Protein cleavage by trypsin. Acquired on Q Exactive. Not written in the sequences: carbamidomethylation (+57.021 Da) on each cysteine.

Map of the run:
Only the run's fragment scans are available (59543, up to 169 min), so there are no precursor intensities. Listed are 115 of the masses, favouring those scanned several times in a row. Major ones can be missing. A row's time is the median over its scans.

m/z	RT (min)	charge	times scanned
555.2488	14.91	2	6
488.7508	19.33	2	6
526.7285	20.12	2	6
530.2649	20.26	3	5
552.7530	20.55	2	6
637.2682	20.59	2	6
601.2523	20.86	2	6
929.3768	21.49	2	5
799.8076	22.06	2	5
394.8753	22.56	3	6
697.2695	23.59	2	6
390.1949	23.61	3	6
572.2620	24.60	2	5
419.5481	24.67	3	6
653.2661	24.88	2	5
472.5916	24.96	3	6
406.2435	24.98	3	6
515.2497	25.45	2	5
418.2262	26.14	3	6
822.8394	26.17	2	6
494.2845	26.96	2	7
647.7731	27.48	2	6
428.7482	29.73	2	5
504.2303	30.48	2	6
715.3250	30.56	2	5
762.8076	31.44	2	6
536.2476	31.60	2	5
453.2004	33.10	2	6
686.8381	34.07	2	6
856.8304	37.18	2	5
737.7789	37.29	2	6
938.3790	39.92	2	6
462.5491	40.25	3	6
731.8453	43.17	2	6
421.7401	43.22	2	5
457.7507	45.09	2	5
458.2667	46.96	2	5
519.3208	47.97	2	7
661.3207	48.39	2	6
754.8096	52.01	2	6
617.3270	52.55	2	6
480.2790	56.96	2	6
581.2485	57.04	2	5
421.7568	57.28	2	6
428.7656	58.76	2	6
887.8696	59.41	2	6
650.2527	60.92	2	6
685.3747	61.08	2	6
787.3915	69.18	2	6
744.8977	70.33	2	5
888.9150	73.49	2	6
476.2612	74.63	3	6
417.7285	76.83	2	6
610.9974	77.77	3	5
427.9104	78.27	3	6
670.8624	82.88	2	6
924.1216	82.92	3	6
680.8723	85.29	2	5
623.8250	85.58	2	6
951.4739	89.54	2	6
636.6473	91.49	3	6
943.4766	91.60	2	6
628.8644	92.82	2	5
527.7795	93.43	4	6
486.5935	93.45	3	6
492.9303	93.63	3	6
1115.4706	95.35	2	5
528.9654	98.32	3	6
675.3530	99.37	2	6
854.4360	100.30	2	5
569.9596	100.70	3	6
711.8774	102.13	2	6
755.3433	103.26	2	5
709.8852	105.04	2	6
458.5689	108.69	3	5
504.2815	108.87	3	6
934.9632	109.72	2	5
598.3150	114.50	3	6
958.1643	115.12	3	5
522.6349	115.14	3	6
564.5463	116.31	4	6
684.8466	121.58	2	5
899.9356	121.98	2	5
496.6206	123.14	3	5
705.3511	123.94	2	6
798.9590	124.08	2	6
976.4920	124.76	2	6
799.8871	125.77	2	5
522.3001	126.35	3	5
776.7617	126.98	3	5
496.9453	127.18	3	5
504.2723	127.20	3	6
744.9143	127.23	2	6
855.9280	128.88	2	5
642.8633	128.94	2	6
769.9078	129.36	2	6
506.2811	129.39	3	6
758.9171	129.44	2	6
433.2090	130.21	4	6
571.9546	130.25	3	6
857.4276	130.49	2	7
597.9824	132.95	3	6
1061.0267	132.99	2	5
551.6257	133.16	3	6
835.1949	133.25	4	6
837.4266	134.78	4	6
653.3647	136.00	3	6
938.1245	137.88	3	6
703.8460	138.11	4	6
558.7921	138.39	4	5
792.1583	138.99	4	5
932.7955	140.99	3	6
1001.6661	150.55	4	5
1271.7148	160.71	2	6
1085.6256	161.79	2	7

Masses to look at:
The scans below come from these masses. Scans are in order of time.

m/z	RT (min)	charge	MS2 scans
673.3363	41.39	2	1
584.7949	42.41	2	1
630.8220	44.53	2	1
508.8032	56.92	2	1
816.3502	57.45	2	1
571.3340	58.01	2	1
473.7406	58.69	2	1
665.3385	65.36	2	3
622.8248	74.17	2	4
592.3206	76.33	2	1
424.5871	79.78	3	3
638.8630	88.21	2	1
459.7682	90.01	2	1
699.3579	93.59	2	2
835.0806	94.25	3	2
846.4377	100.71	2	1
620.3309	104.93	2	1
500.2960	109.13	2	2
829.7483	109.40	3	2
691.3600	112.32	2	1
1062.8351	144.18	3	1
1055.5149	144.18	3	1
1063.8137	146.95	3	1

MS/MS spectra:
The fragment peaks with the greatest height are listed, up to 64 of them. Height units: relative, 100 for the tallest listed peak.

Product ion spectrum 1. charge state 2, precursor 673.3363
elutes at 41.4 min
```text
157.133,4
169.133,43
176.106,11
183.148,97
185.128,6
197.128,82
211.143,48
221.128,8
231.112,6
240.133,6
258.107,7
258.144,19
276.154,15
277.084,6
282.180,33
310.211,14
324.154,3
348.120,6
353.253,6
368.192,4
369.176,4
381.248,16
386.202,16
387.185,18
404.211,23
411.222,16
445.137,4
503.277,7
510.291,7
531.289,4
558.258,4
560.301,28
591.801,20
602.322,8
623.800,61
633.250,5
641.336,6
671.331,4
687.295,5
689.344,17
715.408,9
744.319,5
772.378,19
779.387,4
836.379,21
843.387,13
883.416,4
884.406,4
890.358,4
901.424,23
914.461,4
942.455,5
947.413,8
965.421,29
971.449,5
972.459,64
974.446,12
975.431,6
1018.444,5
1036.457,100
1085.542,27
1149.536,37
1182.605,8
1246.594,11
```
Candidates: unidentified

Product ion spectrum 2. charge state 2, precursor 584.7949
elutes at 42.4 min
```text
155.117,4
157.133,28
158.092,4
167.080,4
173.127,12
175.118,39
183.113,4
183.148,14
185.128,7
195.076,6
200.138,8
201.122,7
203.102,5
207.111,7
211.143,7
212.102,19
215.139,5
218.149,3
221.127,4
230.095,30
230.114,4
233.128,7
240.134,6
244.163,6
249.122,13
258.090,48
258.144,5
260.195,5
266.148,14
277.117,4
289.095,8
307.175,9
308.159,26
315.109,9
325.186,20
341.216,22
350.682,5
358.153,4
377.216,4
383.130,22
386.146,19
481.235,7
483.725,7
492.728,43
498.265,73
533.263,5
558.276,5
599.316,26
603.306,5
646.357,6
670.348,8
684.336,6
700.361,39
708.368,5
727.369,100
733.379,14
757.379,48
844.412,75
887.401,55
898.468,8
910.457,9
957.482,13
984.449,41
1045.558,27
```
Candidates: {"NPLSGPPETTR": 0.90}
Peak identities:
```text
155.117,4 [?]
157.133,28 [?]
158.092,4 [y1-NH3]
167.080,4 [?]
173.127,12 [?]
175.118,39 [y1]
183.113,4 [?]
183.148,14 [?]
185.128,7 [?]
195.076,6 [b2-NH3]
200.138,8 [?]
201.122,7 [?]
203.102,5 [?]
207.111,7 [?]
211.143,7 [?]
212.102,19 [b2]
215.139,5 [?]
218.149,3 [?]
221.127,4 [?]
230.095,30 [?]
230.114,4 [?]
233.128,7 [?]
240.134,6 [internal-LSG-H2O]
244.163,6 [?]
249.122,13 [?]
258.090,48 [?]
258.144,5 [internal-LSG]
260.195,5 [?]
266.148,14 [?]
277.117,4 [?]
289.095,8 [?]
307.175,9 [b3-H2O]
308.159,26 [b3-NH3]
315.109,9 [?]
325.186,20 [b3]
341.216,22 [?]
350.682,5 [y6++]
358.153,4 [?]
377.216,4 [y3]
383.130,22 [?]
386.146,19 [?]
481.235,7 [?]
483.725,7 [?]
492.728,43 [?]
498.265,73 [?]
533.263,5 [?]
558.276,5 [?]
599.316,26 [?]
603.306,5 [y5]
646.357,6 [?]
670.348,8 [?]
684.336,6 [?]
700.361,39 [y6]
708.368,5 [?]
727.369,100 [?]
733.379,14 [?]
757.379,48 [y7]
844.412,75 [y8]
887.401,55 [?]
898.468,8 [?]
910.457,9 [?]
957.482,13 [?]
984.449,41 [?]
1045.558,27 [?]
```

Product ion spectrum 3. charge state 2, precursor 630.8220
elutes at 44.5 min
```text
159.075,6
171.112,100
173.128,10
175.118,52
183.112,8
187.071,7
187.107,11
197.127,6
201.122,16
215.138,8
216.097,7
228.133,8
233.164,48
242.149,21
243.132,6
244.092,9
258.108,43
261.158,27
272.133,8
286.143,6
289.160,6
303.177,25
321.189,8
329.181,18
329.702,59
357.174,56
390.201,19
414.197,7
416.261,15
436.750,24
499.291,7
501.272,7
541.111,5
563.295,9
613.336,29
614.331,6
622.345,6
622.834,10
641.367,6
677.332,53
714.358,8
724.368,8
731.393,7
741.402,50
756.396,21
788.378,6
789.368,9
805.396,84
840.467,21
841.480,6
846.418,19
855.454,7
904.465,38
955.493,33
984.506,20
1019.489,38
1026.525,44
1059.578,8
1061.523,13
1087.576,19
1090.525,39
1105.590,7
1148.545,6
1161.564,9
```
Candidates: {"VAADVQNM[Oxidation]LQR": 0.99}
Peak identities:
```text
159.075,6 [internal-AD-CO]
171.112,100 [b2]
173.128,10 [?]
175.118,52 [y1]
183.112,8 [?]
187.071,7 [internal-AD]
187.107,11 [?]
197.127,6 [?]
201.122,16 [?]
215.138,8 [?]
216.097,7 [?]
228.133,8 [internal-VQ]
233.164,48 [?]
242.149,21 [b3]
243.132,6 [?]
244.092,9 [?]
258.108,43 [internal-AAD]
261.158,27 [?]
272.133,8 [?]
286.143,6 [?]
289.160,6 [?]
303.177,25 [y2]
321.189,8 [?]
329.181,18 [a4]
329.702,59 [?]
357.174,56 [b4]
390.201,19 [?]
414.197,7 [internal-ADVQ]
416.261,15 [y3]
436.750,24 [?]
499.291,7 [?]
501.272,7 [?]
541.111,5 [?]
563.295,9 [y4]
613.336,29 [y5-CH4SO]
614.331,6 [?]
622.345,6 [?]
622.834,10 [?]
641.367,6 [?]
677.332,53 [y5]
714.358,8 [?]
724.368,8 [?]
731.393,7 [?]
741.402,50 [y6-CH4SO]
756.396,21 [?]
788.378,6 [?]
789.368,9 [?]
805.396,84 [y6]
840.467,21 [y7-CH4SO]
841.480,6 [?]
846.418,19 [?]
855.454,7 [?]
904.465,38 [y7]
955.493,33 [y8-CH4SO]
984.506,20 [?]
1019.489,38 [y8]
1026.525,44 [y9-CH4SO]
1059.578,8 [?]
1061.523,13 [?]
1087.576,19 [?]
1090.525,39 [y9]
1105.590,7 [?]
1148.545,6 [?]
1161.564,9 [y10]
```

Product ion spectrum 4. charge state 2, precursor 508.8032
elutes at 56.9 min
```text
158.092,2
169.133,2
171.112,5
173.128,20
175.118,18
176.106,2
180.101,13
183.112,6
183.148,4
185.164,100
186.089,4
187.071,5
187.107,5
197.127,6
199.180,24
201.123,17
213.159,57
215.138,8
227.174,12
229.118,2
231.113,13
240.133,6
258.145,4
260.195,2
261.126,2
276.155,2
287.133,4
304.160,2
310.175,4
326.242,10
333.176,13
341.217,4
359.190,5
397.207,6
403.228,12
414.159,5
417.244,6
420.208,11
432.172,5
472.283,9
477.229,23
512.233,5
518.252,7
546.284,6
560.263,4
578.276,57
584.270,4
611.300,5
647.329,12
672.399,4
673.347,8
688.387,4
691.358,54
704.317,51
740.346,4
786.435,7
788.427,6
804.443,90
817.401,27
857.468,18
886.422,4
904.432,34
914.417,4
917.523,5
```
Candidates: {"VIILTGSGEK": 0.99}
Peak identities:
```text
158.092,2 [?]
169.133,2 [?]
171.112,5 [?]
173.128,20 [?]
175.118,18 [?]
176.106,2 [?]
180.101,13 [?]
183.112,6 [?]
183.148,4 [?]
185.164,100 [a2]
186.089,4 [?]
187.071,5 [internal-GE]
187.107,5 [?]
197.127,6 [internal-LT-H2O]
199.180,24 [internal-II-CO]
201.123,17 [?]
213.159,57 [b2]
215.138,8 [internal-LT]
227.174,12 [internal-II]
229.118,2 [?]
231.113,13 [?]
240.133,6 [?]
258.145,4 [y2-H2O]
260.195,2 [?]
261.126,2 [?]
276.155,2 [y2]
287.133,4 [?]
304.160,2 [?]
310.175,4 [?]
326.242,10 [b3]
333.176,13 [y3]
341.217,4 [?]
359.190,5 [internal-LTGS]
397.207,6 [?]
403.228,12 [?]
414.159,5 [?]
417.244,6 [?]
420.208,11 [y4]
432.172,5 [?]
472.283,9 [?]
477.229,23 [y5]
512.233,5 [?]
518.252,7 [?]
546.284,6 [?]
560.263,4 [y6-H2O]
578.276,57 [y6]
584.270,4 [?]
611.300,5 [?]
647.329,12 [?]
672.399,4 [?]
673.347,8 [y7-H2O]
688.387,4 [?]
691.358,54 [y7]
704.317,51 [?]
740.346,4 [?]
786.435,7 [y8-H2O]
788.427,6 [?]
804.443,90 [y8]
817.401,27 [?]
857.468,18 [?]
886.422,4 [?]
904.432,34 [?]
914.417,4 [?]
917.523,5 [y9]
```

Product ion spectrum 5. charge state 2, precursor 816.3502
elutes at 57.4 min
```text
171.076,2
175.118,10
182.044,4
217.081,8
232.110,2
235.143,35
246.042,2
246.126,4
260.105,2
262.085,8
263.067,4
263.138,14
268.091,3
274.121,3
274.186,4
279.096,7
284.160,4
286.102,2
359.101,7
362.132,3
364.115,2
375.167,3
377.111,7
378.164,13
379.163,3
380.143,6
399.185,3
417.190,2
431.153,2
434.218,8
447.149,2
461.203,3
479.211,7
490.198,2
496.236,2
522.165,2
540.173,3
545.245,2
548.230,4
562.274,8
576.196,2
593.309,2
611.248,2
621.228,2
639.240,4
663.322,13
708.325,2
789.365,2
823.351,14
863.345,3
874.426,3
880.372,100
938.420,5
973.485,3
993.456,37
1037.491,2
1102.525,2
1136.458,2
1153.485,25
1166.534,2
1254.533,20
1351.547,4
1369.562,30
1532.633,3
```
Candidates: {"VYDTCIGCTQCVR": 0.99}
Peak identities:
```text
171.076,2 [?]
175.118,10 [y1]
182.044,4 [?]
217.081,8 [internal-DT]
232.110,2 [internal-CV-CO]
235.143,35 [a2]
246.042,2 [?]
246.126,4 [internal-CI-CO]
260.105,2 [internal-CV]
262.085,8 [internal-TC]
263.067,4 [?]
263.138,14 [b2]
268.091,3 [?]
274.121,3 [internal-CI]
274.186,4 [y2]
279.096,7 [internal-YD]
284.160,4 [?]
286.102,2 [?]
359.101,7 [internal-DTC-H2O]
362.132,3 [internal-YDT-H2O]
364.115,2 [?]
375.167,3 [internal-TCI]
377.111,7 [internal-DTC]
378.164,13 [b3]
379.163,3 [?]
380.143,6 [internal-YDT]
399.185,3 [?]
417.190,2 [y3-NH3]
431.153,2 [?]
434.218,8 [y3]
447.149,2 [?]
461.203,3 [b4-H2O]
479.211,7 [b4]
490.198,2 [internal-DTCI]
496.236,2 [?]
522.165,2 [?]
540.173,3 [internal-YDTC]
545.245,2 [y4-NH3]
548.230,4 [?]
562.274,8 [y4]
576.196,2 [?]
593.309,2 [?]
611.248,2 [a5]
621.228,2 [b5-H2O]
639.240,4 [b5]
663.322,13 [y5]
708.325,2 [?]
789.365,2 [?]
823.351,14 [y6]
863.345,3 [y7-NH3]
874.426,3 [?]
880.372,100 [y7]
938.420,5 [?]
973.485,3 [?]
993.456,37 [y8]
1037.491,2 [?]
1102.525,2 [?]
1136.458,2 [y9-NH3]
1153.485,25 [y9]
1166.534,2 [?]
1254.533,20 [y10]
1351.547,4 [y11-H2O]
1369.562,30 [y11]
1532.633,3 [y12]
```

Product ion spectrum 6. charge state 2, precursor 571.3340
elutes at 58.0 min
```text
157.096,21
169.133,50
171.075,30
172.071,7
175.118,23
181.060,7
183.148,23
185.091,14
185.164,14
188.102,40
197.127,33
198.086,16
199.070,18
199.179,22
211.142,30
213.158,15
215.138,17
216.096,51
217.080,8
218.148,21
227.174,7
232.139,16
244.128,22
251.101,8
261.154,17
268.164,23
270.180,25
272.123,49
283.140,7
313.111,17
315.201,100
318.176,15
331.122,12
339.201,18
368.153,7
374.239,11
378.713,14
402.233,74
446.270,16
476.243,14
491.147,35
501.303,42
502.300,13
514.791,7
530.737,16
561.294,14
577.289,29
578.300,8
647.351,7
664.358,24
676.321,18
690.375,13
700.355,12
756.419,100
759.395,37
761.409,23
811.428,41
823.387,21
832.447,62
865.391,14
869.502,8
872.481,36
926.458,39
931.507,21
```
Candidates: {"IPVAAITGTNGK": 0.99}
Peak identities:
```text
157.096,21 [?]
169.133,50 [?]
171.075,30 [?]
172.071,7 [?]
175.118,23 [?]
181.060,7 [?]
183.148,23 [a2]
185.091,14 [?]
185.164,14 [?]
188.102,40 [?]
197.127,33 [?]
198.086,16 [?]
199.070,18 [?]
199.179,22 [?]
211.142,30 [b2]
213.158,15 [?]
215.138,17 [?]
216.096,51 [?]
217.080,8 [?]
218.148,21 [?]
227.174,7 [?]
232.139,16 [?]
244.128,22 [?]
251.101,8 [?]
261.154,17 [?]
268.164,23 [?]
270.180,25 [?]
272.123,49 [?]
283.140,7 [?]
313.111,17 [?]
315.201,100 [?]
318.176,15 [y3]
331.122,12 [?]
339.201,18 [?]
368.153,7 [?]
374.239,11 [?]
378.713,14 [?]
402.233,74 [?]
446.270,16 [?]
476.243,14 [y5]
491.147,35 [?]
501.303,42 [?]
502.300,13 [?]
514.791,7 [y11++]
530.737,16 [?]
561.294,14 [?]
577.289,29 [y6]
578.300,8 [?]
647.351,7 [?]
664.358,24 [?]
676.321,18 [?]
690.375,13 [y7]
700.355,12 [?]
756.419,100 [?]
759.395,37 [?]
761.409,23 [y8]
811.428,41 [?]
823.387,21 [?]
832.447,62 [y9]
865.391,14 [?]
869.502,8 [?]
872.481,36 [?]
926.458,39 [?]
931.507,21 [y10]
```

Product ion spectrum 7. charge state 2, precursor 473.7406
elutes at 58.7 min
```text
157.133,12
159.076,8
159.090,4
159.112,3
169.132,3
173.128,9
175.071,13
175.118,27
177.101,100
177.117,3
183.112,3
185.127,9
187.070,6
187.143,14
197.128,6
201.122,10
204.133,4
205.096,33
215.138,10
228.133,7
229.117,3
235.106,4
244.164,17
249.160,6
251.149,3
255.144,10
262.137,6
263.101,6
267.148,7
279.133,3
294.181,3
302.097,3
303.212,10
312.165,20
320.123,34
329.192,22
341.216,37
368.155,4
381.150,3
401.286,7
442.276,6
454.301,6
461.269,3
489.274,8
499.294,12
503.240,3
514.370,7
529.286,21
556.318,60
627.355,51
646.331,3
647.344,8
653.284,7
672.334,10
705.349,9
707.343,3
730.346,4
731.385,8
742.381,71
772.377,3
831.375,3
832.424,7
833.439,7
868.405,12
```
Candidates: {"GFDAGGIGPR": 0.99}
Peak identities:
```text
157.133,12 [?]
159.076,8 [internal-DA-CO]
159.090,4 [?]
159.112,3 [?]
169.132,3 [?]
173.128,9 [?]
175.071,13 [?]
175.118,27 [y1]
177.101,100 [a2]
177.117,3 [?]
183.112,3 [?]
185.127,9 [?]
187.070,6 [internal-DA]
187.143,14 [?]
197.128,6 [?]
201.122,10 [?]
204.133,4 [?]
205.096,33 [b2]
215.138,10 [?]
228.133,7 [internal-GGI]
229.117,3 [?]
235.106,4 [internal-FD-CO]
244.164,17 [?]
249.160,6 [?]
251.149,3 [?]
255.144,10 [y2-NH3]
262.137,6 [?]
263.101,6 [internal-FD]
267.148,7 [?]
279.133,3 [?]
294.181,3 [?]
302.097,3 [?]
303.212,10 [?]
312.165,20 [y3-NH3]
320.123,34 [b3]
329.192,22 [y3]
341.216,37 [?]
368.155,4 [?]
381.150,3 [?]
401.286,7 [?]
442.276,6 [y4]
454.301,6 [?]
461.269,3 [?]
489.274,8 [?]
499.294,12 [y5]
503.240,3 [?]
514.370,7 [?]
529.286,21 [?]
556.318,60 [y6]
627.355,51 [y7]
646.331,3 [?]
647.344,8 [?]
653.284,7 [?]
672.334,10 [?]
705.349,9 [?]
707.343,3 [?]
730.346,4 [?]
731.385,8 [?]
742.381,71 [y8]
772.377,3 [?]
831.375,3 [?]
832.424,7 [?]
833.439,7 [?]
868.405,12 [?]
```

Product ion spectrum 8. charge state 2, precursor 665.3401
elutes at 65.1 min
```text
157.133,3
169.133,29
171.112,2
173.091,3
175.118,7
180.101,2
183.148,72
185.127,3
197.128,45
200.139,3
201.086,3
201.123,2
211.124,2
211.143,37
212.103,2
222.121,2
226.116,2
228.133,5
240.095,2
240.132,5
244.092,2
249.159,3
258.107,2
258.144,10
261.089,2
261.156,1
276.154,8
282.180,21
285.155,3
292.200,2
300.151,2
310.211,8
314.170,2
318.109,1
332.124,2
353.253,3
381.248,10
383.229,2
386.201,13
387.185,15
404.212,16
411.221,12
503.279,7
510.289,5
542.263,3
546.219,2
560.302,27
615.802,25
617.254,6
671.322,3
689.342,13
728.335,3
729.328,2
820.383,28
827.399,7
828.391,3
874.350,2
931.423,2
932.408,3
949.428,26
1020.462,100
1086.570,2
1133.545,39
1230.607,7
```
Candidates: no confident match

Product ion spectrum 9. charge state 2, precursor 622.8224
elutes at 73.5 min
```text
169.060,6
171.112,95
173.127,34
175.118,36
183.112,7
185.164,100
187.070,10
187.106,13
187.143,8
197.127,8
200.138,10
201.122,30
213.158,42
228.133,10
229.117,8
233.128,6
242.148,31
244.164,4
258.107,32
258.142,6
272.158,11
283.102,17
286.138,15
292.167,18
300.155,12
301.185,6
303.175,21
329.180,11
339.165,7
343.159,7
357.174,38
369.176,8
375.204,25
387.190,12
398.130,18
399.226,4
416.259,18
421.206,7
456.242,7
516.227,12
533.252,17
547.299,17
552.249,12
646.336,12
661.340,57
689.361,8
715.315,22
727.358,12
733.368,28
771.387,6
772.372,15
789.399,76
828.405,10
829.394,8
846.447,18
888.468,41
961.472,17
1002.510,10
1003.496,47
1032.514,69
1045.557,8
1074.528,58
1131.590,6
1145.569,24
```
Relative to scan 3, this peptide measures about 16.00 Da lighter. Recurring here: scan 3's b2, b3, b4, y1, y2 and y3. Moved by the same mass: that scan's y4 to 547.299, y5 to 661.340, y6 to 789.399, y7 to 888.468, y8 to 1003.496.
Candidates: {"VAADVQNMLQR": 0.99}
Peak identities:
```text
169.060,6 [?]
171.112,95 [b2]
173.127,34 [?]
175.118,36 [y1]
183.112,7 [?]
185.164,100 [?]
187.070,10 [internal-AD]
187.106,13 [?]
187.143,8 [?]
197.127,8 [?]
200.138,10 [internal-VQ-CO]
201.122,30 [?]
213.158,42 [?]
228.133,10 [internal-VQ]
229.117,8 [?]
233.128,6 [?]
242.148,31 [b3]
244.164,4 [?]
258.107,32 [internal-AAD]
258.142,6 [?]
272.158,11 [?]
283.102,17 [?]
286.138,15 [internal-ADV]
292.167,18 [?]
300.155,12 [?]
301.185,6 [?]
303.175,21 [y2]
329.180,11 [a4]
339.165,7 [b4-H2O]
343.159,7 [internal-DVQ]
357.174,38 [b4]
369.176,8 [?]
375.204,25 [?]
387.190,12 [?]
398.130,18 [?]
399.226,4 [?]
416.259,18 [y3]
421.206,7 [?]
456.242,7 [b5]
516.227,12 [?]
533.252,17 [?]
547.299,17 [y4]
552.249,12 [?]
646.336,12 [?]
661.340,57 [y5]
689.361,8 [?]
715.315,22 [?]
727.358,12 [?]
733.368,28 [?]
771.387,6 [?]
772.372,15 [y6-NH3]
789.399,76 [y6]
828.405,10 [?]
829.394,8 [?]
846.447,18 [?]
888.468,41 [y7]
961.472,17 [?]
1002.510,10 [?]
1003.496,47 [y8]
1032.514,69 [?]
1045.557,8 [?]
1074.528,58 [y9]
1131.590,6 [?]
1145.569,24 [y10]
```

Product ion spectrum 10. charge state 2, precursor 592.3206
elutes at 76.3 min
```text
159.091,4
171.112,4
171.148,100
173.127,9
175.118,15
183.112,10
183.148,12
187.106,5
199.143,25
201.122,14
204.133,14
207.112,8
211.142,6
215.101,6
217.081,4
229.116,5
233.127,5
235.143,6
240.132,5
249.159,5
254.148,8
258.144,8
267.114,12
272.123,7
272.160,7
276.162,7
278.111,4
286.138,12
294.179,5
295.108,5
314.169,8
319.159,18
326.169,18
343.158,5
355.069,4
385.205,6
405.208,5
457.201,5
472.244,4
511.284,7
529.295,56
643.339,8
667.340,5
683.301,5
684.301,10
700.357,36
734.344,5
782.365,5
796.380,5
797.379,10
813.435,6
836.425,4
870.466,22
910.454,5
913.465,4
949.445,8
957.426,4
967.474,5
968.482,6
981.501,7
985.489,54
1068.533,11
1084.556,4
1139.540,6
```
Candidates: {"VVDGLGNPLDGK": 0.99}
Peak identities:
```text
159.091,4 [?]
171.112,4 [internal-GL]
171.148,100 [a2]
173.127,9 [?]
175.118,15 [?]
183.112,10 [?]
183.148,12 [internal-PL-CO]
187.106,5 [y2-NH3]
199.143,25 [b2]
201.122,14 [internal-LD-CO]
204.133,14 [y2]
207.112,8 [?]
211.142,6 [internal-PL]
215.101,6 [internal-VD]
217.081,4 [?]
229.116,5 [internal-LD]
233.127,5 [?]
235.143,6 [?]
240.132,5 [?]
249.159,5 [?]
254.148,8 [?]
258.144,8 [?]
267.114,12 [?]
272.123,7 [internal-VDG]
272.160,7 [?]
276.162,7 [?]
278.111,4 [?]
286.138,12 [internal-DGL]
294.179,5 [?]
295.108,5 [?]
314.169,8 [b3]
319.159,18 [y3]
326.169,18 [internal-PLD]
343.158,5 [internal-DGLG]
355.069,4 [?]
385.205,6 [internal-VDGL]
405.208,5 [?]
457.201,5 [?]
472.244,4 [?]
511.284,7 [y5-H2O]
529.295,56 [y5]
643.339,8 [y6]
667.340,5 [?]
683.301,5 [?]
684.301,10 [?]
700.357,36 [y7]
734.344,5 [?]
782.365,5 [?]
796.380,5 [?]
797.379,10 [?]
813.435,6 [y8]
836.425,4 [?]
870.466,22 [y9]
910.454,5 [?]
913.465,4 [?]
949.445,8 [?]
957.426,4 [?]
967.474,5 [y10-H2O]
968.482,6 [?]
981.501,7 [?]
985.489,54 [y10]
1068.533,11 [?]
1084.556,4 [y11]
1139.540,6 [?]
```

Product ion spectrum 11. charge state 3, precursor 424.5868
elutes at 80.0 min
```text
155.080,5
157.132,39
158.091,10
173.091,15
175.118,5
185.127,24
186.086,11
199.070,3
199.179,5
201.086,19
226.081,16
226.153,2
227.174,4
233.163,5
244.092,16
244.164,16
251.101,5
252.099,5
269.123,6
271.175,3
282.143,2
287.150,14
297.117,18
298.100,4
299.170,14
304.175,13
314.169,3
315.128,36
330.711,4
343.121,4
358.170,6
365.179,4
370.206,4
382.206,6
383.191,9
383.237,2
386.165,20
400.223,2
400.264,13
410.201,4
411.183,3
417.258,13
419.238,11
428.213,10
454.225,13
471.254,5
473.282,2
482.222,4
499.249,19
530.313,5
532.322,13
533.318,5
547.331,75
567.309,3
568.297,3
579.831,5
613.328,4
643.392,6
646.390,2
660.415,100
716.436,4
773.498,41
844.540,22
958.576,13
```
Candidates: {"LAENALLFRPK": 0.99}
Peak identities:
```text
155.080,5 [?]
157.132,39 [a2]
158.091,10 [internal-NA-CO]
173.091,15 [internal-AE-CO]
175.118,5 [?]
185.127,24 [b2]
186.086,11 [internal-NA]
199.070,3 [?]
199.179,5 [internal-LL-CO]
201.086,19 [internal-AE]
226.081,16 [internal-EN-H2O]
226.153,2 [y2-H2O]
227.174,4 [internal-LL]
233.163,5 [?]
244.092,16 [internal-EN]
244.164,16 [y2]
251.101,5 [?]
252.099,5 [?]
269.123,6 [?]
271.175,3 [?]
282.143,2 [?]
287.150,14 [?]
297.117,18 [internal-AEN-H2O]
298.100,4 [?]
299.170,14 [internal-NAL]
304.175,13 [internal-FR]
314.169,3 [b3]
315.128,36 [internal-AEN]
330.711,4 [y5++]
343.121,4 [?]
358.170,6 [?]
365.179,4 [?]
370.206,4 [?]
382.206,6 [?]
383.191,9 [?]
383.237,2 [y3-NH3]
386.165,20 [internal-AENA]
400.223,2 [?]
400.264,13 [y3]
410.201,4 [b4-H2O]
411.183,3 [b4-NH3]
417.258,13 [internal-LFR]
419.238,11 [?]
428.213,10 [b4]
454.225,13 [?]
471.254,5 [a5]
473.282,2 [?]
482.222,4 [b5-NH3]
499.249,19 [b5]
530.313,5 [?]
532.322,13 [?]
533.318,5 [?]
547.331,75 [y4]
567.309,3 [?]
568.297,3 [?]
579.831,5 [y10++]
613.328,4 [?]
643.392,6 [y5-NH3]
646.390,2 [?]
660.415,100 [y5]
716.436,4 [?]
773.498,41 [y6]
844.540,22 [y7]
958.576,13 [y8]
```

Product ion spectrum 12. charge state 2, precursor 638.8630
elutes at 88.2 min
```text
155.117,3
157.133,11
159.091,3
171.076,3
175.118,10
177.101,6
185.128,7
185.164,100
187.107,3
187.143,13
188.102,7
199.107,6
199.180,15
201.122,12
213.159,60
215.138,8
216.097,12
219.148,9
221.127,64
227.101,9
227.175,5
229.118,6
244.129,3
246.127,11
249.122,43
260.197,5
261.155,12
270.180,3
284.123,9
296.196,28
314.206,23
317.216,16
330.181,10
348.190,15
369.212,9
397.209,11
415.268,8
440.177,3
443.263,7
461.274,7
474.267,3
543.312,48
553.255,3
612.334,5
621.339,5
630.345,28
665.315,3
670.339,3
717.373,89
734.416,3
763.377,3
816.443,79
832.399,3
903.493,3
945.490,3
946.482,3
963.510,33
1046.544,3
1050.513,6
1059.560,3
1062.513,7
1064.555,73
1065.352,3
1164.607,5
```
Candidates: unidentified

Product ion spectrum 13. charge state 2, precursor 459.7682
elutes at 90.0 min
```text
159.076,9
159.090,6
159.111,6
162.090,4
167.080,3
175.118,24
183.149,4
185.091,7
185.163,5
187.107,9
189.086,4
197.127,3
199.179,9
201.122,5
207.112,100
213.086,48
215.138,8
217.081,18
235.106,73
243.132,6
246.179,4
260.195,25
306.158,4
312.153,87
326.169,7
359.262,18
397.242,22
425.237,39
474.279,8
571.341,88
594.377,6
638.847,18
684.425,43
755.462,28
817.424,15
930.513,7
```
Candidates: {"YALPDVIK": 0.85}
Peak identities:
```text
159.076,9 [?]
159.090,6 [?]
159.111,6 [?]
162.090,4 [?]
167.080,3 [?]
175.118,24 [?]
183.149,4 [?]
185.091,7 [internal-PD-CO]
185.163,5 [?]
187.107,9 [?]
189.086,4 [?]
197.127,3 [?]
199.179,9 [?]
201.122,5 [?]
207.112,100 [a2]
213.086,48 [internal-PD]
215.138,8 [?]
217.081,18 [?]
235.106,73 [b2]
243.132,6 [?]
246.179,4 [?]
260.195,25 [y2]
306.158,4 [?]
312.153,87 [internal-PDV]
326.169,7 [internal-LPD]
359.262,18 [y3]
397.242,22 [?]
425.237,39 [internal-LPDV]
474.279,8 [?]
571.341,88 [y5]
594.377,6 [?]
638.847,18 [?]
684.425,43 [y6]
755.462,28 [y7]
817.424,15 [?]
930.513,7 [?]
```

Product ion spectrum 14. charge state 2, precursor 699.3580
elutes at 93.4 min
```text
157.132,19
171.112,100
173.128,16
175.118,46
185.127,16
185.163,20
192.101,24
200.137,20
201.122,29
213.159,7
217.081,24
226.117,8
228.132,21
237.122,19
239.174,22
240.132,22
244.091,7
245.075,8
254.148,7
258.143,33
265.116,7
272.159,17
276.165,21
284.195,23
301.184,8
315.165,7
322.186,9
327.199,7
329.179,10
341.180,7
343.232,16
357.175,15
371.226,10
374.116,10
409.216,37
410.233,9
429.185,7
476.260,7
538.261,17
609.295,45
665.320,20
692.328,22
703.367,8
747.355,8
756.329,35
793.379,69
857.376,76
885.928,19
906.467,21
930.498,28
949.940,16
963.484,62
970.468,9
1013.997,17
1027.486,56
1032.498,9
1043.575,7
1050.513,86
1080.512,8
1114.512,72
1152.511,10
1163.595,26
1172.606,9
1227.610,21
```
Candidates: {"VALSGLTM[Oxidation]AESFR": 0.99}
Peak identities:
```text
157.132,19 [?]
171.112,100 [b2]
173.128,16 [?]
175.118,46 [y1]
185.127,16 [?]
185.163,20 [?]
192.101,24 [?]
200.137,20 [?]
201.122,29 [?]
213.159,7 [?]
217.081,24 [?]
226.117,8 [?]
228.132,21 [?]
237.122,19 [?]
239.174,22 [?]
240.132,22 [internal-LSG-H2O]
244.091,7 [?]
245.075,8 [?]
254.148,7 [internal-ALS-H2O]
258.143,33 [internal-LSG]
265.116,7 [?]
272.159,17 [internal-ALS]
276.165,21 [?]
284.195,23 [b3]
301.184,8 [?]
315.165,7 [?]
322.186,9 [y2]
327.199,7 [?]
329.179,10 [internal-ALSG]
341.180,7 [?]
343.232,16 [a4]
357.175,15 [?]
371.226,10 [b4]
374.116,10 [?]
409.216,37 [y3]
410.233,9 [b5-H2O]
429.185,7 [?]
476.260,7 [?]
538.261,17 [y4]
609.295,45 [y5]
665.320,20 [?]
692.328,22 [y6-CH4SO]
703.367,8 [?]
747.355,8 [?]
756.329,35 [y6]
793.379,69 [y7-CH4SO]
857.376,76 [y7]
885.928,19 [?]
906.467,21 [y8-CH4SO]
930.498,28 [?]
949.940,16 [?]
963.484,62 [y9-CH4SO]
970.468,9 [y8]
1013.997,17 [?]
1027.486,56 [y9]
1032.498,9 [?]
1043.575,7 [?]
1050.513,86 [y10-CH4SO]
1080.512,8 [?]
1114.512,72 [y10]
1152.511,10 [?]
1163.595,26 [y11-CH4SO]
1172.606,9 [?]
1227.610,21 [?]
```

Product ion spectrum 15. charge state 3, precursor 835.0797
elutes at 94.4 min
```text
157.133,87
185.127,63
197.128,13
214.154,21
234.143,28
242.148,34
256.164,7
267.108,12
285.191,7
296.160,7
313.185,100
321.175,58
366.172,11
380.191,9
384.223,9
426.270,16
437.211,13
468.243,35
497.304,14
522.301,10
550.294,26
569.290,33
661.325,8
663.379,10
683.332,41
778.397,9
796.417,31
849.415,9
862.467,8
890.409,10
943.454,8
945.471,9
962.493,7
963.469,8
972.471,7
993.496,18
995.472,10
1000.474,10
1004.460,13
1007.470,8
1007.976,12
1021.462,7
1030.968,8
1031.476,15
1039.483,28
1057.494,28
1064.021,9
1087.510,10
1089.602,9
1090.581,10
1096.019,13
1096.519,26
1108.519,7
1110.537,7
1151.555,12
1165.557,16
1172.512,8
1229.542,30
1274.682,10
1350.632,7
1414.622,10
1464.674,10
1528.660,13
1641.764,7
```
Candidates: {"ALQLAVEHLNGQGDGGM[Oxidation]LNTFSSK": 0.99}
Peak identities:
```text
157.133,87 [a2]
185.127,63 [b2]
197.128,13 [?]
214.154,21 [internal-LQ-CO]
234.143,28 [y2]
242.148,34 [internal-LQ]
256.164,7 [?]
267.108,12 [internal-EH]
285.191,7 [a3]
296.160,7 [b3-NH3]
313.185,100 [b3]
321.175,58 [y3]
366.172,11 [?]
380.191,9 [internal-EHL]
384.223,9 [?]
426.270,16 [b4]
437.211,13 [internal-AVEH]
468.243,35 [y4]
497.304,14 [b5]
522.301,10 [?]
550.294,26 [?]
569.290,33 [y5]
661.325,8 [?]
663.379,10 [?]
683.332,41 [y6]
778.397,9 [?]
796.417,31 [y7]
849.415,9 [?]
862.467,8 [b8]
890.409,10 [?]
943.454,8 [y8]
945.471,9 [?]
962.493,7 [?]
963.469,8 [?]
972.471,7 [?]
993.496,18 [y10-CH4SO]
995.472,10 [?]
1000.474,10 [y9]
1004.460,13 [?]
1007.470,8 [?]
1007.976,12 [?]
1021.462,7 [?]
1030.968,8 [y20-NH3++]
1031.476,15 [y20-NH3++ 13C]
1039.483,28 [y20++]
1057.494,28 [y10]
1064.021,9 [y21-CH4SO++]
1087.510,10 [y21-NH3++]
1089.602,9 [b10]
1090.581,10 [?]
1096.019,13 [y21++]
1096.519,26 [y21++ 13C]
1108.519,7 [y11-CH4SO]
1110.537,7 [?]
1151.555,12 [?]
1165.557,16 [?]
1172.512,8 [y11]
1229.542,30 [y12]
1274.682,10 [b12]
1350.632,7 [?]
1414.622,10 [y14]
1464.674,10 [y15-CH4SO]
1528.660,13 [y15]
1641.764,7 [?]
```

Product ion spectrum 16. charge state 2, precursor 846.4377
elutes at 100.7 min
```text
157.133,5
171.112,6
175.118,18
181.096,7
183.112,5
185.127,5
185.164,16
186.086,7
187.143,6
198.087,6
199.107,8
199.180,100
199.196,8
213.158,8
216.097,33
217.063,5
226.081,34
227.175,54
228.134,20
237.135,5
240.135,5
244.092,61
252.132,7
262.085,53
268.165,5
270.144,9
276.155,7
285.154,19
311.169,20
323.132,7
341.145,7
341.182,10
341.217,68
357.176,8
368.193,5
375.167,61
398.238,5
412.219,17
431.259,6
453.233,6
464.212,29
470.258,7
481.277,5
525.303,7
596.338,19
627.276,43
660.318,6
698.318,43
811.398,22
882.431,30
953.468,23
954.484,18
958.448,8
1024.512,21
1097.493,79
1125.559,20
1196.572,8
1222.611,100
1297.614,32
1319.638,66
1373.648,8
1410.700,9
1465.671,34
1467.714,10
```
Candidates: unidentified

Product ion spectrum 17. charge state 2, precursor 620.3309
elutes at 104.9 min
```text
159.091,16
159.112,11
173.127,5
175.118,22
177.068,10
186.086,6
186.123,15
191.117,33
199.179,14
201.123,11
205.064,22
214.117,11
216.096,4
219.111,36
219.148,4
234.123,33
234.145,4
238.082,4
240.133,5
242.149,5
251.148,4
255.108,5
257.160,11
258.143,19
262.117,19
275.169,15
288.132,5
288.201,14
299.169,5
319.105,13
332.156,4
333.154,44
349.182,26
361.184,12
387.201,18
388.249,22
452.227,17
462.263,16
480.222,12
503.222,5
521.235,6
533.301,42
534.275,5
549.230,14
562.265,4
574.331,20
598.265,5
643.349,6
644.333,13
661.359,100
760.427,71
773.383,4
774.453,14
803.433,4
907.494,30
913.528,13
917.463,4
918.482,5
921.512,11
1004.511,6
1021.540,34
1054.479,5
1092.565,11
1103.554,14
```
Candidates: {"FANFVQAISSR": 0.90}
Peak identities:
```text
159.091,16 [?]
159.112,11 [?]
173.127,5 [internal-IS-CO]
175.118,22 [y1]
177.068,10 [?]
186.086,6 [internal-AN]
186.123,15 [?]
191.117,33 [a2]
199.179,14 [?]
201.123,11 [internal-IS]
205.064,22 [?]
214.117,11 [?]
216.096,4 [?]
219.111,36 [b2]
219.148,4 [?]
234.123,33 [internal-NF-CO]
234.145,4 [?]
238.082,4 [?]
240.133,5 [?]
242.149,5 [?]
251.148,4 [?]
255.108,5 [?]
257.160,11 [?]
258.143,19 [?]
262.117,19 [internal-NF]
275.169,15 [?]
288.132,5 [?]
288.201,14 [?]
299.169,5 [internal-VQA]
319.105,13 [?]
332.156,4 [y3-NH3]
333.154,44 [b3]
349.182,26 [y3]
361.184,12 [internal-NFV]
387.201,18 [?]
388.249,22 [?]
452.227,17 [a4]
462.263,16 [y4]
480.222,12 [b4]
503.222,5 [?]
521.235,6 [?]
533.301,42 [y5]
534.275,5 [?]
549.230,14 [?]
562.265,4 [b5-NH3]
574.331,20 [?]
598.265,5 [?]
643.349,6 [y6-H2O]
644.333,13 [y6-NH3]
661.359,100 [y6]
760.427,71 [y7]
773.383,4 [?]
774.453,14 [?]
803.433,4 [?]
907.494,30 [y8]
913.528,13 [?]
917.463,4 [?]
918.482,5 [?]
921.512,11 [?]
1004.511,6 [y9-NH3]
1021.540,34 [y9]
1054.479,5 [?]
1092.565,11 [y10]
1103.554,14 [?]
```

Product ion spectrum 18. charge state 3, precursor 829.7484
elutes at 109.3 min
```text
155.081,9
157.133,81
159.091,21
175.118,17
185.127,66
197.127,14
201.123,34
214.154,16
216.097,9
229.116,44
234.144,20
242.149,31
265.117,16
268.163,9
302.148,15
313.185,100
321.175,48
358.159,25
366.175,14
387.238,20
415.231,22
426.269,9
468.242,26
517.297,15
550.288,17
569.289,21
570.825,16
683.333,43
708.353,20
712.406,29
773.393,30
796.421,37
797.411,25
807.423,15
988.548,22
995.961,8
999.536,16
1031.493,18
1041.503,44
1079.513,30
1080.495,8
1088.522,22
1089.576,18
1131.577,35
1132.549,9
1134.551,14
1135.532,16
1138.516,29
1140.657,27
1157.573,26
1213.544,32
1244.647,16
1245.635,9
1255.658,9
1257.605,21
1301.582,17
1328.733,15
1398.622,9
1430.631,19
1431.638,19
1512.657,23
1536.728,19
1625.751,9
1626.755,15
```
Relative to scan 15, the neutral mass is about 15.99 Da lighter. The peaks in common include that scan's b3, b4, y2, y3, y4, y5, y6 and y7. Shifted by that mass: scan 15's y10 to 1041.503, y12 to 1213.544, y14 to 1398.622, y15 to 1512.657.
Candidates: {"ALQLAVEHLNGQGDGGMLNTFSSK": 0.99}
Peak identities:
```text
155.081,9 [?]
157.133,81 [a2]
159.091,21 [?]
175.118,17 [?]
185.127,66 [b2]
197.127,14 [?]
201.123,34 [internal-VE-CO]
214.154,16 [internal-LQ-CO]
216.097,9 [internal-NT]
229.116,44 [internal-VE]
234.144,20 [y2]
242.149,31 [internal-LQ]
265.117,16 [?]
268.163,9 [?]
302.148,15 [?]
313.185,100 [b3]
321.175,48 [y3]
358.159,25 [?]
366.175,14 [internal-VEH]
387.238,20 [?]
415.231,22 [?]
426.269,9 [b4]
468.242,26 [y4]
517.297,15 [?]
550.288,17 [?]
569.289,21 [y5]
570.825,16 [?]
683.333,43 [y6]
708.353,20 [?]
712.406,29 [?]
773.393,30 [?]
796.421,37 [y7]
797.411,25 [?]
807.423,15 [?]
988.548,22 [?]
995.961,8 [y19++]
999.536,16 [?]
1031.493,18 [?]
1041.503,44 [y10]
1079.513,30 [y21-NH3++]
1080.495,8 [?]
1088.522,22 [?]
1089.576,18 [?]
1131.577,35 [?]
1132.549,9 [?]
1134.551,14 [?]
1135.532,16 [?]
1138.516,29 [y11-H2O]
1140.657,27 [?]
1157.573,26 [?]
1213.544,32 [y12]
1244.647,16 [?]
1245.635,9 [?]
1255.658,9 [?]
1257.605,21 [?]
1301.582,17 [?]
1328.733,15 [?]
1398.622,9 [y14]
1430.631,19 [?]
1431.638,19 [?]
1512.657,23 [y15]
1536.728,19 [?]
1625.751,9 [y16]
1626.755,15 [y16 13C]
```

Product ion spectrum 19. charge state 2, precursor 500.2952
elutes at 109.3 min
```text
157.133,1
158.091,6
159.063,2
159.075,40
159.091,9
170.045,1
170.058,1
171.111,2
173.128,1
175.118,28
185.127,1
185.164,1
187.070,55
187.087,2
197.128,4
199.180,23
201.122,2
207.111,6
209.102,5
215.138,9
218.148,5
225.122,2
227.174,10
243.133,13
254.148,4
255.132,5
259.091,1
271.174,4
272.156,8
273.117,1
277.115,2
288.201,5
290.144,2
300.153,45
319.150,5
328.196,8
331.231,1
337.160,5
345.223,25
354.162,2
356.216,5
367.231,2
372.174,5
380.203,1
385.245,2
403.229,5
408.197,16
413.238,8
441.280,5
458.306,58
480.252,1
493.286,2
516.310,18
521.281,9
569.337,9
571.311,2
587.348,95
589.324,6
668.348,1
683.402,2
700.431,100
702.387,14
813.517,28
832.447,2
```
Candidates: {"DALIAILDR": 0.95}
Peak identities:
```text
157.133,1 [internal-AL-CO]
158.091,6 [y1-NH3]
159.063,2 [?]
159.075,40 [a2]
159.091,9 [?]
170.045,1 [?]
170.058,1 [?]
171.111,2 [?]
173.128,1 [?]
175.118,28 [y1]
185.127,1 [internal-AL]
185.164,1 [?]
187.070,55 [b2]
187.087,2 [?]
197.128,4 [?]
199.180,23 [internal-LI-CO]
201.122,2 [?]
207.111,6 [?]
209.102,5 [?]
215.138,9 [?]
218.148,5 [?]
225.122,2 [?]
227.174,10 [internal-LI]
243.133,13 [?]
254.148,4 [?]
255.132,5 [?]
259.091,1 [?]
271.174,4 [?]
272.156,8 [a3]
273.117,1 [y2-NH3]
277.115,2 [?]
288.201,5 [?]
290.144,2 [y2]
300.153,45 [b3]
319.150,5 [?]
328.196,8 [?]
331.231,1 [?]
337.160,5 [?]
345.223,25 [?]
354.162,2 [?]
356.216,5 [?]
367.231,2 [?]
372.174,5 [?]
380.203,1 [?]
385.245,2 [a4]
403.229,5 [y3]
408.197,16 [?]
413.238,8 [b4]
441.280,5 [?]
458.306,58 [?]
480.252,1 [?]
493.286,2 [?]
516.310,18 [y4]
521.281,9 [?]
569.337,9 [y5-H2O]
571.311,2 [?]
587.348,95 [y5]
589.324,6 [?]
668.348,1 [?]
683.402,2 [y6-NH3]
700.431,100 [y6]
702.387,14 [?]
813.517,28 [y7]
832.447,2 [?]
```

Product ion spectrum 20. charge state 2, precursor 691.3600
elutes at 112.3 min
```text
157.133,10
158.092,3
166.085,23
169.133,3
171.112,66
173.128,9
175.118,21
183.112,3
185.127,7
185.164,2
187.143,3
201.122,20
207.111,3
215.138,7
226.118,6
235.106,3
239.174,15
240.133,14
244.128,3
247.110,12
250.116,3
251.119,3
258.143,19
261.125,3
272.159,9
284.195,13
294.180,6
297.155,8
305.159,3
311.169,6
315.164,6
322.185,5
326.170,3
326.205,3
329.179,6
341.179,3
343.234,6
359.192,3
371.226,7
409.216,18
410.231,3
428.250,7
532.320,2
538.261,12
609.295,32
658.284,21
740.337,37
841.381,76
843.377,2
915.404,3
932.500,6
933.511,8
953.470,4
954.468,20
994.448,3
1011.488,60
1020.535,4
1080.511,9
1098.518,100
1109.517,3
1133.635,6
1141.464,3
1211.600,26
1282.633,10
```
Relative to scan 14, this peptide measures about 16.00 Da lighter. The peaks in common include scan 14's b2, b3, b4, y1, y2, y3, y4 and y5. Moved by the same mass: scan 14's y6 to 740.337, y7 to 841.381, y8 to 954.468, y9 to 1011.488, y10 to 1098.518.
Candidates: {"VALSGLTMAESFR": 0.99}
Peak identities:
```text
157.133,10 [internal-AL-CO]
158.092,3 [y1-NH3]
166.085,23 [?]
169.133,3 [?]
171.112,66 [b2]
173.128,9 [internal-LS-CO]
175.118,21 [y1]
183.112,3 [internal-LS-H2O]
185.127,7 [internal-AL]
185.164,2 [?]
187.143,3 [internal-LT-CO]
201.122,20 [internal-LS]
207.111,3 [internal-SF-CO]
215.138,7 [internal-LT]
226.118,6 [?]
235.106,3 [internal-SF]
239.174,15 [?]
240.133,14 [internal-LSG-H2O]
244.128,3 [?]
247.110,12 [?]
250.116,3 [?]
251.119,3 [?]
258.143,19 [internal-LSG]
261.125,3 [?]
272.159,9 [internal-ALS]
284.195,13 [b3]
294.180,6 [?]
297.155,8 [?]
305.159,3 [y2-NH3]
311.169,6 [?]
315.164,6 [?]
322.185,5 [y2]
326.170,3 [?]
326.205,3 [?]
329.179,6 [internal-ALSG]
341.179,3 [?]
343.234,6 [a4]
359.192,3 [internal-SGLT]
371.226,7 [b4]
409.216,18 [y3]
410.231,3 [?]
428.250,7 [b5]
532.320,2 [?]
538.261,12 [y4]
609.295,32 [y5]
658.284,21 [?]
740.337,37 [y6]
841.381,76 [y7]
843.377,2 [?]
915.404,3 [?]
932.500,6 [?]
933.511,8 [?]
953.470,4 [?]
954.468,20 [y8]
994.448,3 [?]
1011.488,60 [y9]
1020.535,4 [?]
1080.511,9 [y10-H2O]
1098.518,100 [y10]
1109.517,3 [?]
1133.635,6 [?]
1141.464,3 [?]
1211.600,26 [y11]
1282.633,10 [y12]
```

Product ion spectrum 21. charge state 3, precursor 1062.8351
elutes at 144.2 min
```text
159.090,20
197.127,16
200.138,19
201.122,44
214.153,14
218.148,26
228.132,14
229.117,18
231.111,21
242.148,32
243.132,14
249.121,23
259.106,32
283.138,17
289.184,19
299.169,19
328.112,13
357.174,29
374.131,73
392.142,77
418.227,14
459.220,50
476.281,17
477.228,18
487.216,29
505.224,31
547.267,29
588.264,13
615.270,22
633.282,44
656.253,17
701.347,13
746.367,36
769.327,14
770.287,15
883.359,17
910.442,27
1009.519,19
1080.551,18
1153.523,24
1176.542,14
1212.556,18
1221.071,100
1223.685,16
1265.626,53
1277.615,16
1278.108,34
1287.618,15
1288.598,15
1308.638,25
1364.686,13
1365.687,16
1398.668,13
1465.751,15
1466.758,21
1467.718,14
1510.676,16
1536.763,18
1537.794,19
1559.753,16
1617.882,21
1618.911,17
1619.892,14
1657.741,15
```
Candidates: {"EFDIQIPDDQAENIATVGQAVSYIEEAKA, carrying a sodium ion in place of a proton (+21.982 Da) at an undetermined site": 0.90}
Peak identities:
```text
159.090,20 [?]
197.127,16 [?]
200.138,19 [y2-H2O]
201.122,44 [y2-NH3]
214.153,14 [internal-IQ-CO]
218.148,26 [y2]
228.132,14 [internal-NI]
229.117,18 [internal-DI]
231.111,21 [?]
242.148,32 [internal-IQ]
243.132,14 [internal-IE]
249.121,23 [a2]
259.106,32 [b2-H2O]
283.138,17 [?]
289.184,19 [y3]
299.169,19 [internal-NIA]
328.112,13 [internal-PDD]
357.174,29 [internal-DIQ]
374.131,73 [b3-H2O]
392.142,77 [b3]
418.227,14 [y4]
459.220,50 [?]
476.281,17 [?]
477.228,18 [a4]
487.216,29 [b4-H2O]
505.224,31 [b4]
547.267,29 [y5]
588.264,13 [?]
615.270,22 [b5-H2O]
633.282,44 [b5]
656.253,17 [?]
701.347,13 [?]
746.367,36 [b6]
769.327,14 [?]
770.287,15 [?]
883.359,17 [?]
910.442,27 [y8]
1009.519,19 [y9]
1080.551,18 [y10]
1153.523,24 [?]
1176.542,14 [?]
1212.556,18 [y23-NH3++]
1221.071,100 [y23++]
1223.685,16 [?]
1265.626,53 [y12]
1277.615,16 [y24++]
1278.108,34 [y24++ 13C]
1287.618,15 [?]
1288.598,15 [?]
1308.638,25 [?]
1364.686,13 [y13]
1365.687,16 [y13 13C]
1398.668,13 [?]
1465.751,15 [y14]
1466.758,21 [y14 13C]
1467.718,14 [?]
1510.676,16 [?]
1536.763,18 [y15]
1537.794,19 [?]
1559.753,16 [?]
1617.882,21 [?]
1618.911,17 [?]
1619.892,14 [?]
1657.741,15 [?]
```

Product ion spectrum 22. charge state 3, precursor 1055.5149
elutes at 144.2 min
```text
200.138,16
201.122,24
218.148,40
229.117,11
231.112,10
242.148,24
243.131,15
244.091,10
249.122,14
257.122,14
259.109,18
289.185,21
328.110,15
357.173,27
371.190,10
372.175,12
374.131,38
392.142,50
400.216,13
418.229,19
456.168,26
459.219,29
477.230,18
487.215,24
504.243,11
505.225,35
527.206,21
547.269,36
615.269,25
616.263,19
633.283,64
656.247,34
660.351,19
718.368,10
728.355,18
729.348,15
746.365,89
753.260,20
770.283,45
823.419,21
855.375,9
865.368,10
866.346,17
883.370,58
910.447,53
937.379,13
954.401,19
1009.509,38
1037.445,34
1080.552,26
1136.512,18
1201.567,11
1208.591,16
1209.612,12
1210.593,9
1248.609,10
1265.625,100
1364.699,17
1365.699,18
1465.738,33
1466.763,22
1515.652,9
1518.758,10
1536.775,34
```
Against scan 21, the neutral mass is about 21.96 Da lighter. Shared peaks include that scan's y5, y8, y9, y10, y12, y13, y14 and y15.
Candidates: {"EFDIQIPDDQAENIATVGQAVSYIEEAKA": 0.99}
Peak identities:
```text
200.138,16 [y2-H2O]
201.122,24 [y2-NH3]
218.148,40 [y2]
229.117,11 [internal-DI]
231.112,10 [?]
242.148,24 [internal-IQ]
243.131,15 [internal-IE]
244.091,10 [internal-DQ]
249.122,14 [a2]
257.122,14 [internal-GQA]
259.109,18 [b2-H2O]
289.185,21 [y3]
328.110,15 [internal-PDD]
357.173,27 [internal-DIQ]
371.190,10 [?]
372.175,12 [internal-IEE]
374.131,38 [b3-H2O]
392.142,50 [b3]
400.216,13 [y4-H2O]
418.229,19 [y4]
456.168,26 [internal-PDDQ]
459.219,29 [?]
477.230,18 [a4]
487.215,24 [b4-H2O]
504.243,11 [internal-FDIQ]
505.225,35 [b4]
527.206,21 [internal-PDDQA]
547.269,36 [y5]
615.269,25 [b5-H2O]
616.263,19 [b5-NH3]
633.283,64 [b5]
656.247,34 [internal-PDDQAE]
660.351,19 [y6]
718.368,10 [a6]
728.355,18 [b6-H2O]
729.348,15 [b6-NH3]
746.365,89 [b6]
753.260,20 [?]
770.283,45 [?]
823.419,21 [y7]
855.375,9 [?]
865.368,10 [?]
866.346,17 [?]
883.370,58 [?]
910.447,53 [y8]
937.379,13 [?]
954.401,19 [?]
1009.509,38 [y9]
1037.445,34 [?]
1080.552,26 [y10]
1136.512,18 [?]
1201.567,11 [y23-NH3++]
1208.591,16 [y11]
1209.612,12 [?]
1210.593,9 [?]
1248.609,10 [y12-NH3]
1265.625,100 [y12]
1364.699,17 [y13]
1365.699,18 [y13 13C]
1465.738,33 [y14]
1466.763,22 [?]
1515.652,9 [b13]
1518.758,10 [y15-H2O]
1536.775,34 [y15]
```

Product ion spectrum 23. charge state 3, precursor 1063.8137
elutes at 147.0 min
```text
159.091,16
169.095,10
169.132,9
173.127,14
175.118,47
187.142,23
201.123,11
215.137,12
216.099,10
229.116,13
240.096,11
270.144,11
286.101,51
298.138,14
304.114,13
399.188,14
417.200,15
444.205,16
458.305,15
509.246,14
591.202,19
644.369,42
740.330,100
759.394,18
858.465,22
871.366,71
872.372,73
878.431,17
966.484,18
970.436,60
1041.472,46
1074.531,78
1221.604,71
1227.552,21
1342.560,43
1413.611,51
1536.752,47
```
Candidates: {"DSTIWWTSAAESIQSLADGEAVMGSSYNGR": 0.90}
Peak identities:
```text
159.091,16 [imm W]
169.095,10 [?]
169.132,9 [?]
173.127,14 [internal-SI-CO]
175.118,47 [y1]
187.142,23 [internal-TI-CO]
201.123,11 [internal-SI]
215.137,12 [internal-TI]
216.099,10 [internal-QS]
229.116,13 [?]
240.096,11 [?]
270.144,11 [?]
286.101,51 [b3-H2O]
298.138,14 [?]
304.114,13 [b3]
399.188,14 [b4-H2O]
417.200,15 [b4]
444.205,16 [?]
458.305,15 [?]
509.246,14 [y4]
591.202,19 [?]
644.369,42 [?]
740.330,100 [y7]
759.394,18 [?]
858.465,22 [?]
871.366,71 [y8]
872.372,73 [y8 13C]
878.431,17 [?]
966.484,18 [?]
970.436,60 [y9]
1041.472,46 [y10]
1074.531,78 [?]
1221.604,71 [?]
1227.552,21 [y12]
1342.560,43 [y13]
1413.611,51 [y14]
1536.752,47 [?]
```

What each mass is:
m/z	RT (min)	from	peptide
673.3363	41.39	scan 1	unknown
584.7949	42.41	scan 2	NPLSGPPETTR
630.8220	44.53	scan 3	VAADVQNM[Oxidation]LQR
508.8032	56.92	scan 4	VIILTGSGEK
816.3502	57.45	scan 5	VYDTCIGCTQCVR
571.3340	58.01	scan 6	IPVAAITGTNGK
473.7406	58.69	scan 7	GFDAGGIGPR
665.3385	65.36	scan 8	unknown
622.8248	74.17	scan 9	VAADVQNMLQR
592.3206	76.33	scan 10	VVDGLGNPLDGK
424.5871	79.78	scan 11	LAENALLFRPK
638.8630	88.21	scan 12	unknown
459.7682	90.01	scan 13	YALPDVIK
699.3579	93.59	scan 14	VALSGLTM[Oxidation]AESFR
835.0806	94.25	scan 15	ALQLAVEHLNGQGDGGM[Oxidation]LNTFSSK
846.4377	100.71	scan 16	unknown
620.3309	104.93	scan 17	FANFVQAISSR
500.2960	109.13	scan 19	DALIAILDR
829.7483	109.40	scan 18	ALQLAVEHLNGQGDGGMLNTFSSK
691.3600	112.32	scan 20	VALSGLTMAESFR
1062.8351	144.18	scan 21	EFDIQIPDDQAENIATVGQAVSYIEEAKA, carrying a sodium ion in place of a proton (+21.982 Da) at an undetermined site
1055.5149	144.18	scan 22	EFDIQIPDDQAENIATVGQAVSYIEEAKA
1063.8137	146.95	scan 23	DSTIWWTSAAESIQSLADGEAVMGSSYNGR